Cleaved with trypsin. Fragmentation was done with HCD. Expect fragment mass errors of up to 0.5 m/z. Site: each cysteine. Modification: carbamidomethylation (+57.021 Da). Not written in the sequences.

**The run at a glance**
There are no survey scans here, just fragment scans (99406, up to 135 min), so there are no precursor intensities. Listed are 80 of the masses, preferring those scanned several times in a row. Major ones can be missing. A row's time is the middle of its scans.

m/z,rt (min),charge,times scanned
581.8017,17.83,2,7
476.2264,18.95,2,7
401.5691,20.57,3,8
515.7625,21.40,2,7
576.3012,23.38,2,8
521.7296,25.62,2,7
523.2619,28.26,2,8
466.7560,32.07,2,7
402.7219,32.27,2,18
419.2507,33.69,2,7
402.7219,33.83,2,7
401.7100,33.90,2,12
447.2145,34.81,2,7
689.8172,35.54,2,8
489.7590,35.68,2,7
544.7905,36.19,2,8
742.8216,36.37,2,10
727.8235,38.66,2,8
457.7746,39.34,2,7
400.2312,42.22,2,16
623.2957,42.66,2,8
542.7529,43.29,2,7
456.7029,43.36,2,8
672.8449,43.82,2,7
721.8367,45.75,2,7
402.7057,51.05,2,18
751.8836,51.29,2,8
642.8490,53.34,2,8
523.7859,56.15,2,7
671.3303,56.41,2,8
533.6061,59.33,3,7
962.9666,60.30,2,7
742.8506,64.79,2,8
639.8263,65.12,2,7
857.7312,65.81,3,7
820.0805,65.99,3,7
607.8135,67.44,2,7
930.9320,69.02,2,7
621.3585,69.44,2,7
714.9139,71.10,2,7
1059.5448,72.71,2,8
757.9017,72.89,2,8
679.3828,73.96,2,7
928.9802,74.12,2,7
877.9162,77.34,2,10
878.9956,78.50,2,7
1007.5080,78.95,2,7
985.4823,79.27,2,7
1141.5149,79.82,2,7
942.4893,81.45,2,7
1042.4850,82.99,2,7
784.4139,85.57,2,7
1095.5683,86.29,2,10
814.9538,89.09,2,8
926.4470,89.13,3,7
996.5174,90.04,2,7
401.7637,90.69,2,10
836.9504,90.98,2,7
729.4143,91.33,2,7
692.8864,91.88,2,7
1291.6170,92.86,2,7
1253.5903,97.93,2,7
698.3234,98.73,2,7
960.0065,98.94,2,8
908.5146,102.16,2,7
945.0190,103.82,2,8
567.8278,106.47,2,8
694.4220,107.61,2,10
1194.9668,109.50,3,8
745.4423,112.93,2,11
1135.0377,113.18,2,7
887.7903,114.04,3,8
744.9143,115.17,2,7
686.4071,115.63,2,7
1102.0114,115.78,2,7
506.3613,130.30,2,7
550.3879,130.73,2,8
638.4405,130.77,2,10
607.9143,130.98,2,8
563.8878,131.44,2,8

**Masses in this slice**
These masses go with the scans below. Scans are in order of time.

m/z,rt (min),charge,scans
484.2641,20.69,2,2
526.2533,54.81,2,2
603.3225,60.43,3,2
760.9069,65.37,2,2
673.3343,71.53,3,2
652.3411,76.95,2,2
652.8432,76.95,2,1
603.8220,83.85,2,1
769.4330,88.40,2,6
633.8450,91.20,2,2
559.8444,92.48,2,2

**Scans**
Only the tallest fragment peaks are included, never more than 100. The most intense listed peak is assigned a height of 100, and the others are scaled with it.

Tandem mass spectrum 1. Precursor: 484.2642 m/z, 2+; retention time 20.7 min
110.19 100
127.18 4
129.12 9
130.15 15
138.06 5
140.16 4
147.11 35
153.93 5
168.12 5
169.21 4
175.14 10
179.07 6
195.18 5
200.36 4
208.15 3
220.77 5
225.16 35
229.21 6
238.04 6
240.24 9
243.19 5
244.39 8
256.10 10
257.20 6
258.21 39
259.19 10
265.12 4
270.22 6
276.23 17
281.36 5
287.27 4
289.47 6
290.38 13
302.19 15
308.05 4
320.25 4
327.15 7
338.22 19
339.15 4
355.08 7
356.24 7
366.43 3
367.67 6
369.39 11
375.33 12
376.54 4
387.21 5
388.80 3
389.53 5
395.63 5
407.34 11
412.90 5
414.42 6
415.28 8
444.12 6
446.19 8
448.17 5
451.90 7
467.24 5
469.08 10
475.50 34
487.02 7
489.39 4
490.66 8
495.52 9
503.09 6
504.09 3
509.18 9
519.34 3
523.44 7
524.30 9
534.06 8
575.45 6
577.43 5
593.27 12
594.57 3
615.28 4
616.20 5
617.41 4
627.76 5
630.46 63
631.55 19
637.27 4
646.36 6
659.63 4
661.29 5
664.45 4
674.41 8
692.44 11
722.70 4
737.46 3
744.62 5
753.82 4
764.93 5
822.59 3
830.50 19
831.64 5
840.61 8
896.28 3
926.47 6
Annotation: 147.11 = y(1) +K; 276.23 = y(2) +E; 375.33 = y(3) +V; 630.46 = y(6) +PSA; 830.50 = y(8) +SI; 225.16 = b(2) +HS; 338.22 = b(3) +I; 593.27 = b(6) +PSA; 692.44 = b(7) +V; 129.12 = y(1)-H2O; 130.15 = y(1)-NH3; 320.25 = b(3)-H2O; 674.41 = b(7)-H2O; 258.21 = y(2)-H2O or y(5)-H2O++; 475.50 = prec-H2O++; 631.55 = y(6) isotope; 831.64 = y(8) isotope
Ranked matches:
- HSIPSAVEK (confidence 99%)

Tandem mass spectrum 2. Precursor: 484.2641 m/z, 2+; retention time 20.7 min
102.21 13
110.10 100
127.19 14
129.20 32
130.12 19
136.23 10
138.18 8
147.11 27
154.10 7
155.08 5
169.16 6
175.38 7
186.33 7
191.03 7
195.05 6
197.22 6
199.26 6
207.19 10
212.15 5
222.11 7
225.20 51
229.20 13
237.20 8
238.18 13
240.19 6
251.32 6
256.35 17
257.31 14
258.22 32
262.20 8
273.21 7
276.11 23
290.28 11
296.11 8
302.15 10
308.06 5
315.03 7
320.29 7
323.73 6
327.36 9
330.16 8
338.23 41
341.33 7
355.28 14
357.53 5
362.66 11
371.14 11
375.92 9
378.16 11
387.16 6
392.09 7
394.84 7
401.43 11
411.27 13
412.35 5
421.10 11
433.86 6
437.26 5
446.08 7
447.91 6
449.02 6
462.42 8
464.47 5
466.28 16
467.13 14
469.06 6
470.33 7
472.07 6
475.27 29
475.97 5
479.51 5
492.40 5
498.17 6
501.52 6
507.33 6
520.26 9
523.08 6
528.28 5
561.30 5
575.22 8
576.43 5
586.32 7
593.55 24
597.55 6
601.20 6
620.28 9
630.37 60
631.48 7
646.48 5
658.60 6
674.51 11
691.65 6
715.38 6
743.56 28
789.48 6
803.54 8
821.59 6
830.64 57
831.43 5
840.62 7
Same precursor as scan 1 and at about the same time. Recurring here: that scan's b(2), b(3), b(6), y(1), y(2), y(6) and y(8).
Annotation: 147.11 = y(1) +K; 276.11 = y(2) +E; 630.37 = y(6); 743.56 = y(7) +I; 830.64 = y(8) +S; 225.20 = b(2) +HS; 338.23 = b(3) +I; 593.55 = b(6) +PSA; 821.59 = b(8) +VE; 129.20 = y(1)-H2O; 207.19 = b(2)-H2O; 320.29 = b(3)-H2O; 575.22 = b(6)-H2O; 674.51 = b(7)-H2O; 803.54 = b(8)-H2O; 197.22 = a(2); 258.22 = y(2)-H2O or y(5)-H2O++; 475.27 = prec-H2O++; 631.48 = y(6) isotope
Ranked matches:
- HSIPSAVEK (confidence 99%)

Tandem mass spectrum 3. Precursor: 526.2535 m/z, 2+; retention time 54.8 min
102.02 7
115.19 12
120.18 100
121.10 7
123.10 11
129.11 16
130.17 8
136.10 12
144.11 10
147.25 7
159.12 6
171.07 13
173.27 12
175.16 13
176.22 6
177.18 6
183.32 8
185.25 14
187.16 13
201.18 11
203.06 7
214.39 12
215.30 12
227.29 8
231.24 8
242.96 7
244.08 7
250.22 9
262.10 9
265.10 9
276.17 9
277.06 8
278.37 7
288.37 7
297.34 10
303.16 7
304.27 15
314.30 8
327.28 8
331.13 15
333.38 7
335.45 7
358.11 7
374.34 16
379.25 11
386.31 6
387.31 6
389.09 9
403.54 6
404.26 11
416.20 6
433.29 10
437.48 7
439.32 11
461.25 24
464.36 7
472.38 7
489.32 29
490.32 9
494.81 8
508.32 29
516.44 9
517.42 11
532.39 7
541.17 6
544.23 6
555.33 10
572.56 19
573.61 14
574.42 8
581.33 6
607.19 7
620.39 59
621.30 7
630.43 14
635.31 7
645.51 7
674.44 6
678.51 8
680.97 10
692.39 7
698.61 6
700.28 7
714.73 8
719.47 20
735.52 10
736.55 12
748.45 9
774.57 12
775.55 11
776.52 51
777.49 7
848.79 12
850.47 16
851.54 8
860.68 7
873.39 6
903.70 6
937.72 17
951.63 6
Annotation: 175.16 = y(1) +R; 303.16 = y(3) +AG; 374.34 = y(4) +A; 489.32 = y(5) +D; 620.39 = y(6) +M; 719.47 = y(7) +V; 776.52 = y(8) +G; 129.11 = b(2) +AG; 276.17 = b(3) +F; 333.38 = b(4) +G; 678.51 = b(7) +VMD; 472.38 = y(5)-NH3; 517.42 = prec-H2O++; 120.18 = imm. F; 490.32 = y(5) isotope; 621.30 = y(6) isotope; 777.49 = y(8) isotope
Ranked matches:
- AGFGVMDAAGR (confidence 99%)

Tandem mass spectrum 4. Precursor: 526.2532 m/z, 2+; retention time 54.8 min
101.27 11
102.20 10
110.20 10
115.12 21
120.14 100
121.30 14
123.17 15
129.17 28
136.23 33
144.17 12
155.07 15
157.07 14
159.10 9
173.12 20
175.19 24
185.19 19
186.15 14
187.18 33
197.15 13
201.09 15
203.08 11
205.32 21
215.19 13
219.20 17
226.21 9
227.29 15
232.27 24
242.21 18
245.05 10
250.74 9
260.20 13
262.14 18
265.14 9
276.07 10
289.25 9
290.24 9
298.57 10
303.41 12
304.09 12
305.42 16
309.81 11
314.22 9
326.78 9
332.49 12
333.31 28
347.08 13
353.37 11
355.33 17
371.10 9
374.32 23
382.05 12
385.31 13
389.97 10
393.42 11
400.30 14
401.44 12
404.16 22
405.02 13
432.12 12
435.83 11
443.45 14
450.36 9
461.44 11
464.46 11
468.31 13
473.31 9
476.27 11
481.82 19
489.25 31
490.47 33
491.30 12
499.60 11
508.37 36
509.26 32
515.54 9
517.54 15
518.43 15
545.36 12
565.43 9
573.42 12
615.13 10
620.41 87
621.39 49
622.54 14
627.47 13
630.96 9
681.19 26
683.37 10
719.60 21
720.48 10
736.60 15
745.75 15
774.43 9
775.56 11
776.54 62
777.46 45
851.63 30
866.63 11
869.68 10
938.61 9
Same precursor as scan 3 and at about the same time. The peaks in common include that scan's b(2), b(4), y(1), y(3), y(4), y(5), y(6) and y(8).
Annotation: 175.19 = y(1) +R; 232.27 = y(2) +G; 303.41 = y(3) +A; 374.32 = y(4) +A; 489.25 = y(5) +D; 620.41 = y(6) +M; 776.54 = y(8) +GV; 129.17 = b(2) +AG; 333.31 = b(4) +FG; 215.19 = y(2)-NH3; 545.36 = b(6)-H2O; 101.27 = a(2); 517.54 = prec-H2O++; 120.14 = imm. F
Ranked matches:
- AGFGVMDAAGR (confidence 99%)

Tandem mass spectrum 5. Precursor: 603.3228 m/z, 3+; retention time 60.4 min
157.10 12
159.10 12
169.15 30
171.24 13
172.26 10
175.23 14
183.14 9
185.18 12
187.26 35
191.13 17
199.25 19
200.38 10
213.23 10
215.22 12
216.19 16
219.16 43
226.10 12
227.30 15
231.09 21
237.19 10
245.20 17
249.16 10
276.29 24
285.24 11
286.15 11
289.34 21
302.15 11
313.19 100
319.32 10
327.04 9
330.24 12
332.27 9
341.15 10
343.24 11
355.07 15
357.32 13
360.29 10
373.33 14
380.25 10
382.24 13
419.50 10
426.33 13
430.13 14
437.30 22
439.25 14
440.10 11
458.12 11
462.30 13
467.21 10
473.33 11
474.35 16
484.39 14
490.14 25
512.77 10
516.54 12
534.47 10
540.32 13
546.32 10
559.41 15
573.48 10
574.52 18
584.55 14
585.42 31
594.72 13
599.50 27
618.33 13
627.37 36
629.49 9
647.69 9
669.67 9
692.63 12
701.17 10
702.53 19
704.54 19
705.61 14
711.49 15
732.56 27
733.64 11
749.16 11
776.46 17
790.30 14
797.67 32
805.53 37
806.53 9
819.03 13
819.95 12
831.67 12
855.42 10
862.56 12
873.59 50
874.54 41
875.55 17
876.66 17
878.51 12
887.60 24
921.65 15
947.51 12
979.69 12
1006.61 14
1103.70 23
Annotation: 289.34 = y(3) +AAK; 360.29 = y(4) +A; 473.33 = y(5) +I; 732.56 = y(8) +AST; 599.50 = y(13)++; 749.16 = y(16)++ +GIE; 797.67 = y(17)++ +P; 215.22 = b(2) +VD; 805.53 = b(8); 187.26 = a(2); 574.52 = y(6) or b(12)++; 831.67 = y(9) or b(18)++; 733.64 = y(8) isotope; 806.53 = b(8) isotope
Ranked matches:
- VDPGIEHGTAVASTIAAAK (confidence 90%)

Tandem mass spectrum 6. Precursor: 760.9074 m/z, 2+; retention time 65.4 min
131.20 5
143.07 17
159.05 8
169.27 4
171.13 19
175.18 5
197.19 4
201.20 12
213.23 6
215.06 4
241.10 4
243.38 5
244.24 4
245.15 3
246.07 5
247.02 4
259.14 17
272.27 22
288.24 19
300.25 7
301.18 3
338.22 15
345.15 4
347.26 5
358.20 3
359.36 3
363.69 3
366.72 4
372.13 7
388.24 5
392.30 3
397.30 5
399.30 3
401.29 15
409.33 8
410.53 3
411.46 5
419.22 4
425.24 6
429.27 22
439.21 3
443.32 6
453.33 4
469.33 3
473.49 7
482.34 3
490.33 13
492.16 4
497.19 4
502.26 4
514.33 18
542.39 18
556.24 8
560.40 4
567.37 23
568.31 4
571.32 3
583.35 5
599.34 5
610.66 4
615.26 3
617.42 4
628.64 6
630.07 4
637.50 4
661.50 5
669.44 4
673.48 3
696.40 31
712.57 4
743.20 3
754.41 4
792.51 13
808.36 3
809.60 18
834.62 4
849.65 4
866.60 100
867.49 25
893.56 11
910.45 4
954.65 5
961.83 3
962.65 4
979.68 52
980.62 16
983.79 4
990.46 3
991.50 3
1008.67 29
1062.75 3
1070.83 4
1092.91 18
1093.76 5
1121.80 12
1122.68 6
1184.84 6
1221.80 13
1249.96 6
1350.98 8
Annotation: 175.18 = y(1) +R; 409.33 = y(3) +HP; 567.37 = y(5) +GT; 696.40 = y(6) +E; 809.60 = y(7) +L; 866.60 = y(8) +G; 979.68 = y(9) +L; 490.33 = y(9)++; 1092.91 = y(10) +L; 1221.80 = y(11) +E; 171.13 = b(2) +AV; 300.25 = b(3) +E; 429.27 = b(4) +E; 542.39 = b(5) +L; 712.57 = b(7) +LG; 954.65 = b(9) +LE; 392.30 = y(3)-NH3; 792.51 = y(7)-NH3; 962.65 = y(9)-NH3; 637.50 = b(6)-H2O; 401.29 = a(4); 514.33 = a(5); 272.27 = y(2) or a(3); 568.31 = y(5) isotope; 867.49 = y(8) isotope; 980.62 = y(9) isotope; 1093.76 = y(10) isotope
Ranked matches:
- AVEELLGLEGTHPR (confidence 99%)

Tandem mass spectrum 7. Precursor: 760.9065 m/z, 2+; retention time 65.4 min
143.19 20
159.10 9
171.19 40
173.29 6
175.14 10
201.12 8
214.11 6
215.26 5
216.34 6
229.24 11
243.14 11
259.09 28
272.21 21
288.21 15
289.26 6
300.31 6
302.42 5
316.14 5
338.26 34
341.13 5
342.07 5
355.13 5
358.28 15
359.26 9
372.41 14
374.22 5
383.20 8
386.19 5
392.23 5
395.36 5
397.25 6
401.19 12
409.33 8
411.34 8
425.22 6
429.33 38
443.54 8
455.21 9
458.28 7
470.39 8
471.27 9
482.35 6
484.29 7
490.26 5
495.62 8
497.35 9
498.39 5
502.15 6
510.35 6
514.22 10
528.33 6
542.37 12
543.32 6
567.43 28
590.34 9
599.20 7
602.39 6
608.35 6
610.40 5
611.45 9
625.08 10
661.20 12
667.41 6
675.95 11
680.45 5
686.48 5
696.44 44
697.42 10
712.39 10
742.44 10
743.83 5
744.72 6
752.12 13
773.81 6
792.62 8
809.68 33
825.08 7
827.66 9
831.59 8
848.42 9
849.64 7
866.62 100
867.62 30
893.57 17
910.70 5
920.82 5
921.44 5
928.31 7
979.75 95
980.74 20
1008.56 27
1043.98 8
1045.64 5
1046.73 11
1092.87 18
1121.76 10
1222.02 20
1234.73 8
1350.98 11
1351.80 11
The same precursor as scan 6 and at about the same time. Shared peaks include scan 6's y(3), y(5), y(6), y(7), y(8), y(9), y(10) and y(11).
Annotation: 175.14 = y(1) +R; 409.33 = y(3) +HP; 510.35 = y(4) +T; 567.43 = y(5) +G; 696.44 = y(6) +E; 809.68 = y(7) +L; 866.62 = y(8) +G; 979.75 = y(9) +L; 1092.87 = y(10) +L; 1222.02 = y(11) +E; 611.45 = y(11)++; 1350.98 = y(12) +E; 675.95 = y(12)++; 171.19 = b(2) +AV; 300.31 = b(3) +E; 429.33 = b(4) +E; 542.37 = b(5) +L; 712.39 = b(7) +LG; 392.23 = y(3)-NH3; 792.62 = y(7)-NH3; 411.34 = b(4)-H2O; 143.19 = a(2); 401.19 = a(4); 272.21 = y(2) or a(3); 752.12 = prec-H2O++; 697.42 = y(6) isotope; 867.62 = y(8) isotope; 980.74 = y(9) isotope; 1351.80 = y(12) isotope
Ranked matches:
- AVEELLGLEGTHPR (confidence 99%)

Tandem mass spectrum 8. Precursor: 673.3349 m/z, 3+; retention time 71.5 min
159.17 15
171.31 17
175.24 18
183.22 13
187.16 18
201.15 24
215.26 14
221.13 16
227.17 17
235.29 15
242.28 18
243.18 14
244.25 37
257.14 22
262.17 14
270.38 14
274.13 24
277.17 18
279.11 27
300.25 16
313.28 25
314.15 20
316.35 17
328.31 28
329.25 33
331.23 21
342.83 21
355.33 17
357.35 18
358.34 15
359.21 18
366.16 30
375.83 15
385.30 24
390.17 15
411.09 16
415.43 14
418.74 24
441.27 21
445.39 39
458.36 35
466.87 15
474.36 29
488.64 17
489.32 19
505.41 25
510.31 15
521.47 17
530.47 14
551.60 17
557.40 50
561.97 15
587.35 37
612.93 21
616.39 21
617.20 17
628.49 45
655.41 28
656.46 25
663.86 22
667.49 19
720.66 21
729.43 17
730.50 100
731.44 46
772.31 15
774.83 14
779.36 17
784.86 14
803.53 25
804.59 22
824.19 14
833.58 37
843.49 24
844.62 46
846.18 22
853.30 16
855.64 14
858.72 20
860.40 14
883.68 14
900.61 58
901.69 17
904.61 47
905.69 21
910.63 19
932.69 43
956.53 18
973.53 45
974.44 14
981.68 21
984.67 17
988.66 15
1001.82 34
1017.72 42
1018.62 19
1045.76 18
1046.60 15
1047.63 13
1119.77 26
Annotation: 175.24 = y(1) +R; 505.41 = y(4) +QSD; 730.50 = y(6) +PQ; 844.62 = y(7) +N; 973.53 = y(8) +E; 242.28 = b(2) +KL; 329.25 = b(3) +S; 458.36 = b(4) +E; 557.40 = b(5) +V; 803.53 = b(7) +VM(ox); 932.69 = b(8) +E; 466.87 = b(8)++; 1045.76 = b(9) +L; 974.44 = y(8) isotope
Ranked matches:
- KLSEVVM(ox)ELENPQQSDR (confidence 99%)

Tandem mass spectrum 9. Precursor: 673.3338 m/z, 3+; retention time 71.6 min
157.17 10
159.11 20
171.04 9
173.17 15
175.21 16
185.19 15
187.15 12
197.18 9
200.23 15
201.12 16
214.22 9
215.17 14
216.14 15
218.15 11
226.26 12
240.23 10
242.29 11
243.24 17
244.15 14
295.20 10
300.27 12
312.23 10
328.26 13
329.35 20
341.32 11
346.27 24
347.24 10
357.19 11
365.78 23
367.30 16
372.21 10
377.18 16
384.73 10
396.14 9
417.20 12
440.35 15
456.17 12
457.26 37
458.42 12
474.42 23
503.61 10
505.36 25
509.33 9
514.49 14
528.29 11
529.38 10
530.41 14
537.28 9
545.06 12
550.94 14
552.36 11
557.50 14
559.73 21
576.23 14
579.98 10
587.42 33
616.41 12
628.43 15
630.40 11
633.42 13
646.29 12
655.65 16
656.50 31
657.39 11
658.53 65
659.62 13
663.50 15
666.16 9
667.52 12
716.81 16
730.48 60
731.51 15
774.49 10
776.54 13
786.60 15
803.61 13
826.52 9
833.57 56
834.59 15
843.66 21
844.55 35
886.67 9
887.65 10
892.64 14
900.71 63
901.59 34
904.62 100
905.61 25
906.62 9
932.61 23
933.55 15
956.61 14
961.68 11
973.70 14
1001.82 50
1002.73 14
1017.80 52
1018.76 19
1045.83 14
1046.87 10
Same precursor as scan 8 and at about the same time. The peaks in common include scan 8's b(3), b(5), b(7), b(8), y(1), y(4), y(6) and y(7).
Annotation: 175.21 = y(1) +R; 505.36 = y(4) +QSD; 633.42 = y(5) +Q; 730.48 = y(6) +P; 844.55 = y(7) +N; 242.29 = b(2) +KL; 329.35 = b(3) +S; 557.50 = b(5) +EV; 656.50 = b(6) +V; 803.61 = b(7) +M(ox); 932.61 = b(8) +E; 616.41 = y(5)-NH3; 826.52 = y(7)-H2O; 440.35 = b(4)-H2O; 657.39 = b(6) isotope; 933.55 = b(8) isotope
Ranked matches:
- KLSEVVM(ox)ELENPQQSDR (confidence 99%)

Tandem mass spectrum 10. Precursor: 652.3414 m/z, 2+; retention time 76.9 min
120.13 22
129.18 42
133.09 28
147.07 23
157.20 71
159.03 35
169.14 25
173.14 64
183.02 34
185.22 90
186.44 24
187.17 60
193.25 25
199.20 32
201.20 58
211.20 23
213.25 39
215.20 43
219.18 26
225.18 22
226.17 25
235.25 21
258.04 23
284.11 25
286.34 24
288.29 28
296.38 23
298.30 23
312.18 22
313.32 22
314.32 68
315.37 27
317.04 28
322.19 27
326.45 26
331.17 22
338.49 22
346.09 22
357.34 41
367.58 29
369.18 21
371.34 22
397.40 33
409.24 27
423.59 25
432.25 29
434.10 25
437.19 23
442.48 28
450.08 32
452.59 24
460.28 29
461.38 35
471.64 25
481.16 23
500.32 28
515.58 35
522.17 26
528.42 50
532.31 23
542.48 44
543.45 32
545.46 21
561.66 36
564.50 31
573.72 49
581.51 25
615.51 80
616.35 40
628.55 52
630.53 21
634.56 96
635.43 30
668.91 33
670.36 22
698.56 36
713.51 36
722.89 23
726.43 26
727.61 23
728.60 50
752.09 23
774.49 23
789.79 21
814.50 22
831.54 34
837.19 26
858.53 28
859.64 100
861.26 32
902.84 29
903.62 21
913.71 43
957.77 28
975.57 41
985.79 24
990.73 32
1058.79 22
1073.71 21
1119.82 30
Annotation: 357.34 = y(3) +PIK; 528.42 = y(5) +GN; 615.51 = y(6) +S; 728.60 = y(7) +L; 859.64 = y(8) +M; 990.73 = y(9) +M; 1119.82 = y(10) +E; 185.22 = b(2) +AL; 314.32 = b(3) +E; 129.18 = y(1)-H2O; 296.38 = b(3)-H2O; 157.20 = a(2); 286.34 = a(3); 616.35 = y(6) isotope
Ranked matches:
- ALEMMLSGNPIK (confidence 99%)

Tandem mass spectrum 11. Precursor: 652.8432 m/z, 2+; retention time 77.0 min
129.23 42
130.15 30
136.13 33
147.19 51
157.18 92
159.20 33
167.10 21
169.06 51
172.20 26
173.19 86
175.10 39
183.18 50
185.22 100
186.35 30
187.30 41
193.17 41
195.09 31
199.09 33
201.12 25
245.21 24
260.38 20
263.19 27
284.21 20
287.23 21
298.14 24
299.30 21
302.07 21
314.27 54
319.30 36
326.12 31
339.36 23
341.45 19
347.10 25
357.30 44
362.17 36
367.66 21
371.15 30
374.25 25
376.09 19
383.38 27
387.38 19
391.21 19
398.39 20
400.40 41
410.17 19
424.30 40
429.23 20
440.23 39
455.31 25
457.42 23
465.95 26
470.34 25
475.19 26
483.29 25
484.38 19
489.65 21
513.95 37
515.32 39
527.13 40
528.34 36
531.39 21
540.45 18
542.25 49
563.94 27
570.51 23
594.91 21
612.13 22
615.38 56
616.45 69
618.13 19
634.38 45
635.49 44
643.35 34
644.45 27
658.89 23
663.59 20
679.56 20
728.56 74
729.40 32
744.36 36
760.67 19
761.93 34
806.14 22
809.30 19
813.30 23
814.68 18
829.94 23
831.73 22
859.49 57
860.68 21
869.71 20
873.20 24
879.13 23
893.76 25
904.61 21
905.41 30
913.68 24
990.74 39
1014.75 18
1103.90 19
Annotation: 147.19 = y(1) +K; 260.38 = y(2) +I; 357.30 = y(3) +P; 615.38 = y(6) +SGN; 728.56 = y(7) +L; 859.49 = y(8) +M; 990.74 = y(9) +M; 185.22 = b(2) +AL; 314.27 = b(3) +E; 129.23 = y(1)-H2O; 339.36 = y(3)-H2O; 167.10 = b(2)-H2O; 157.18 = a(2); 643.35 = prec-H2O++; 729.40 = y(7) isotope; 860.68 = y(8) isotope
Ranked matches:
- ALEMMLSGNPIK isolated at M+1 (confidence 99%)

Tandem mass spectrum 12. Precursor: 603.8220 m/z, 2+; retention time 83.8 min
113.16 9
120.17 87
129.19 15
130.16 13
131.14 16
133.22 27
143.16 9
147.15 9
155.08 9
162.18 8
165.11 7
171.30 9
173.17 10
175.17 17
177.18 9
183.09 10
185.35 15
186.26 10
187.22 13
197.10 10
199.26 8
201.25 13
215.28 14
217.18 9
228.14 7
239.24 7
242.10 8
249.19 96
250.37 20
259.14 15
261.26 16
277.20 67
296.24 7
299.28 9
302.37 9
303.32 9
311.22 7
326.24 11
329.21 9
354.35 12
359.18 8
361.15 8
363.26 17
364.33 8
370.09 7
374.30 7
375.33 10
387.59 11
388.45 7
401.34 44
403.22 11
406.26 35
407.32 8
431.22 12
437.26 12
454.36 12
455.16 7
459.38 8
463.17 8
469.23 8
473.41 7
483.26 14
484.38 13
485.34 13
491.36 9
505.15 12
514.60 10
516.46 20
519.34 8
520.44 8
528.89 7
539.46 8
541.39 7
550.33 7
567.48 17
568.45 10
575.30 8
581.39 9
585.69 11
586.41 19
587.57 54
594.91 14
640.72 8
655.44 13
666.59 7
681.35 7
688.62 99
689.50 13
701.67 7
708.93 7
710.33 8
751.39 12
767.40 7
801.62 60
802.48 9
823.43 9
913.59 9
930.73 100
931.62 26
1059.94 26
Annotation: 175.17 = y(1) +R; 401.34 = y(3) +LL; 516.46 = y(4) +D; 587.57 = y(5) +A; 688.62 = y(6) +T; 801.62 = y(7) +L; 930.73 = y(8) +E; 277.20 = b(2) +FE; 406.26 = b(3) +E; 519.34 = b(4) +L; 259.14 = b(2)-H2O; 249.19 = a(2); 491.36 = a(4); 594.91 = prec-H2O++; 407.32 = b(3) isotope; 689.50 = y(6) isotope; 802.48 = y(7) isotope; 931.62 = y(8) isotope
Ranked matches:
- FEELTADLLR (confidence 99%)

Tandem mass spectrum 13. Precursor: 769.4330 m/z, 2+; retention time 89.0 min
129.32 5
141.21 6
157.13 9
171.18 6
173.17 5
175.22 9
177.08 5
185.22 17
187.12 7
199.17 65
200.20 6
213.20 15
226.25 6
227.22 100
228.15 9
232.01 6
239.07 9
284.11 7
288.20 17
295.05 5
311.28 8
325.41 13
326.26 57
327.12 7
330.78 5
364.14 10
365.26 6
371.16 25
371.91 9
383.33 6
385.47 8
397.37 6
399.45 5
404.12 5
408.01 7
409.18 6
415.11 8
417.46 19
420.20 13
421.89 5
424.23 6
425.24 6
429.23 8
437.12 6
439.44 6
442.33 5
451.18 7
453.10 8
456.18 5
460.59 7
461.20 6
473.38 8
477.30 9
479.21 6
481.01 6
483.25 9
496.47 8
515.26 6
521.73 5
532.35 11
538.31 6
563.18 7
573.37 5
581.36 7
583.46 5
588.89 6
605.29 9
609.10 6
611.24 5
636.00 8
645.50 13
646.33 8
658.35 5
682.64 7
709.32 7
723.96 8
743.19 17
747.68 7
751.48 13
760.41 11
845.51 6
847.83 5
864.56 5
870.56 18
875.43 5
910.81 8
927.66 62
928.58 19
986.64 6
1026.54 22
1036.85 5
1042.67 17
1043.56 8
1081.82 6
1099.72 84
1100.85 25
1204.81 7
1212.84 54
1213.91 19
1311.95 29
Annotation: 175.22 = y(1) +R; 288.20 = y(2) +L; 417.46 = y(3) +E; 532.35 = y(4) +D; 645.50 = y(5) +L; 870.56 = y(7) +PQ; 927.66 = y(8) +G; 1042.67 = y(9) +D; 1099.72 = y(10) +G; 1212.84 = y(11) +I; 1311.95 = y(12) +V; 227.22 = b(2) +LI; 326.26 = b(3) +V; 439.44 = b(4) +I; 496.47 = b(5) +G; 157.13 = y(1)-H2O; 399.45 = y(3)-H2O; 747.68 = b(8)-H2O; 199.17 = a(2); 583.46 = a(6); 760.41 = prec-H2O++; 928.58 = y(8) isotope; 1043.56 = y(9) isotope; 1100.85 = y(10) isotope; 1213.91 = y(11) isotope
Ranked matches:
- LIVIGDGPQLDELR (confidence 99%)

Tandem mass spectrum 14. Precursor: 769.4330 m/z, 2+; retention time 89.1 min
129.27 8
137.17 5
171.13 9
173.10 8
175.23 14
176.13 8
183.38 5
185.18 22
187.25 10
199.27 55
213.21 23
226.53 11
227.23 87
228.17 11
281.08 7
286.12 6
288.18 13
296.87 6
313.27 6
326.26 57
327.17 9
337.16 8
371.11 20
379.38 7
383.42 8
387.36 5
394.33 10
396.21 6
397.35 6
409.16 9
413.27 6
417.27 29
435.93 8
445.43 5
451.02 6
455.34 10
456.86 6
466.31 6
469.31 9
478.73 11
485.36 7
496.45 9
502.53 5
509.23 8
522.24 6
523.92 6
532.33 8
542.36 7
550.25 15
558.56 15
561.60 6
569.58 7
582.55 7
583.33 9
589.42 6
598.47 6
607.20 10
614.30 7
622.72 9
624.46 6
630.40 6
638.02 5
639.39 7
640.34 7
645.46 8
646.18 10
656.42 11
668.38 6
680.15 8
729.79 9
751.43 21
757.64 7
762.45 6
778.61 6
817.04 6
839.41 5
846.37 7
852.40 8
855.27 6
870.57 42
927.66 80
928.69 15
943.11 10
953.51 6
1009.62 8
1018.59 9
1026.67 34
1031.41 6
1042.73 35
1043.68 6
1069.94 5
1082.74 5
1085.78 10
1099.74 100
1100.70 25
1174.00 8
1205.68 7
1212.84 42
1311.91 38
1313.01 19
Same precursor as scan 13 and at about the same time. The peaks in common include scan 13's y(4), y(5), y(7), y(8), y(9), y(10), y(11) and y(12).
Annotation: 175.23 = y(1) +R; 288.18 = y(2) +L; 417.27 = y(3) +E; 532.33 = y(4) +D; 645.46 = y(5) +L; 870.57 = y(7) +PQ; 435.93 = y(7)++; 927.66 = y(8) +G; 1042.73 = y(9) +D; 1099.74 = y(10) +G; 1212.84 = y(11) +I; 607.20 = y(11)++; 1311.91 = y(12) +V; 656.42 = y(12)++; 227.23 = b(2) +LI; 326.26 = b(3) +V; 496.45 = b(5) +IG; 668.38 = b(7) +DG; 199.27 = a(2); 928.69 = y(8) isotope; 1043.68 = y(9) isotope; 1100.70 = y(10) isotope; 1313.01 = y(12) isotope
Ranked matches:
- LIVIGDGPQLDELR (confidence 99%)

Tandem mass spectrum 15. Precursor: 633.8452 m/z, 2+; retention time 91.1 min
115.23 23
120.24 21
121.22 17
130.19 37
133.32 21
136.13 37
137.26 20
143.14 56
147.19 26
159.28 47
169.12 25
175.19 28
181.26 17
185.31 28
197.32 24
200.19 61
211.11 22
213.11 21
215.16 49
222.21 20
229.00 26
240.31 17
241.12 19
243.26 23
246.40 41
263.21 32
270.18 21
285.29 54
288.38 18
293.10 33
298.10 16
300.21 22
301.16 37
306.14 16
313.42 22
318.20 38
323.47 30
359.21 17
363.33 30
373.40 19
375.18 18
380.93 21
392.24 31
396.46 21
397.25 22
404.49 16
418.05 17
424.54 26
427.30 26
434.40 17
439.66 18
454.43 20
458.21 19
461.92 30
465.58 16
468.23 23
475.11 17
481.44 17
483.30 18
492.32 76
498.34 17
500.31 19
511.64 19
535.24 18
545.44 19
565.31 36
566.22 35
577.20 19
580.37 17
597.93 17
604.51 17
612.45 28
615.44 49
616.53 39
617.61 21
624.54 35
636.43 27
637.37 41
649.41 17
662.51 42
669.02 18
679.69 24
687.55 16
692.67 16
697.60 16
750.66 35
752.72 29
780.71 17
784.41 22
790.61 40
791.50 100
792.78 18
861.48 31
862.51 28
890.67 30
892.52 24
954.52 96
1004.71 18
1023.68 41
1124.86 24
Annotation: 175.19 = y(1) +R; 288.38 = y(2) +L; 492.32 = y(4) +GF; 662.51 = y(6) +AV; 791.50 = y(7) +E; 396.46 = y(7)++; 954.52 = y(8) +Y; 143.14 = b(2) +AA; 200.19 = b(3) +G; 458.21 = b(5)-H2O; 115.23 = a(2); 285.29 = a(4); 624.54 = prec-H2O++; 120.24 = imm. F; 136.13 = imm. Y
Ranked matches:
- AAGLYEAVGFLR (confidence 99%)

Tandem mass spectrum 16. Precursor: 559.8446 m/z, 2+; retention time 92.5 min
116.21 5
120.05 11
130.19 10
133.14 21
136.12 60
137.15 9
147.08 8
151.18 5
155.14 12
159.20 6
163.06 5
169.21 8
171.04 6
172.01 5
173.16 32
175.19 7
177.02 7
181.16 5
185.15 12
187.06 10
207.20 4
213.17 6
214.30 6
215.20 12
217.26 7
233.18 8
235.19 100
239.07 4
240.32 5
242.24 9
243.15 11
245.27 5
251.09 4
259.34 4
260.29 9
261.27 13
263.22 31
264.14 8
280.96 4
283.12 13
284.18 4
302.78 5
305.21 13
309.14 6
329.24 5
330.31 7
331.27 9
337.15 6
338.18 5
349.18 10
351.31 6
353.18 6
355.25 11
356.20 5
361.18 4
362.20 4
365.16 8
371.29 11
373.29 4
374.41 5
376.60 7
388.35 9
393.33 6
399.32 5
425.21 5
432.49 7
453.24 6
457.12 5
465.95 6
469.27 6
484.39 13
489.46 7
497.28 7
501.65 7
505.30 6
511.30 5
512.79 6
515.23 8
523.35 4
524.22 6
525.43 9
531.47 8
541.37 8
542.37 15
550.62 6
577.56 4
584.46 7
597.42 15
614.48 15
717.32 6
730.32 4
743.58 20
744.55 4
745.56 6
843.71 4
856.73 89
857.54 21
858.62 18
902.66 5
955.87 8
Annotation: 147.08 = y(1) +K; 260.29 = y(2) +L; 373.29 = y(3) +L; 614.48 = y(5) +LQ; 743.58 = y(6) +E; 856.73 = y(7) +L; 955.87 = y(8) +V; 263.22 = b(2) +YV; 505.30 = b(4) +LE; 130.19 = y(1)-NH3; 242.24 = y(2)-H2O; 243.15 = y(2)-NH3; 355.25 = y(3)-H2O; 484.39 = y(4)-NH3; 597.42 = y(5)-NH3; 245.27 = b(2)-H2O; 235.19 = a(2); 744.55 = y(6) isotope; 857.54 = y(7) isotope
Ranked matches:
- YVLELQLLK (confidence 99%)

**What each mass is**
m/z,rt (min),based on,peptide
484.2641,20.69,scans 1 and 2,HSIPSAVEK
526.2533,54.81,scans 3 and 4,AGFGVMDAAGR
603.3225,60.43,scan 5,VDPGIEHGTAVASTIAAAK
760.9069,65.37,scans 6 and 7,AVEELLGLEGTHPR
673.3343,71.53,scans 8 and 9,KLSEVVM(ox)ELENPQQSDR
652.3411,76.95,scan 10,ALEMMLSGNPIK
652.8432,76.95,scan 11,ALEMMLSGNPIK isolated at M+1
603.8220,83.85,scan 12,FEELTADLLR
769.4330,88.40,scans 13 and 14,LIVIGDGPQLDELR
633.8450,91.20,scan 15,AAGLYEAVGFLR
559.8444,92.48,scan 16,YVLELQLLK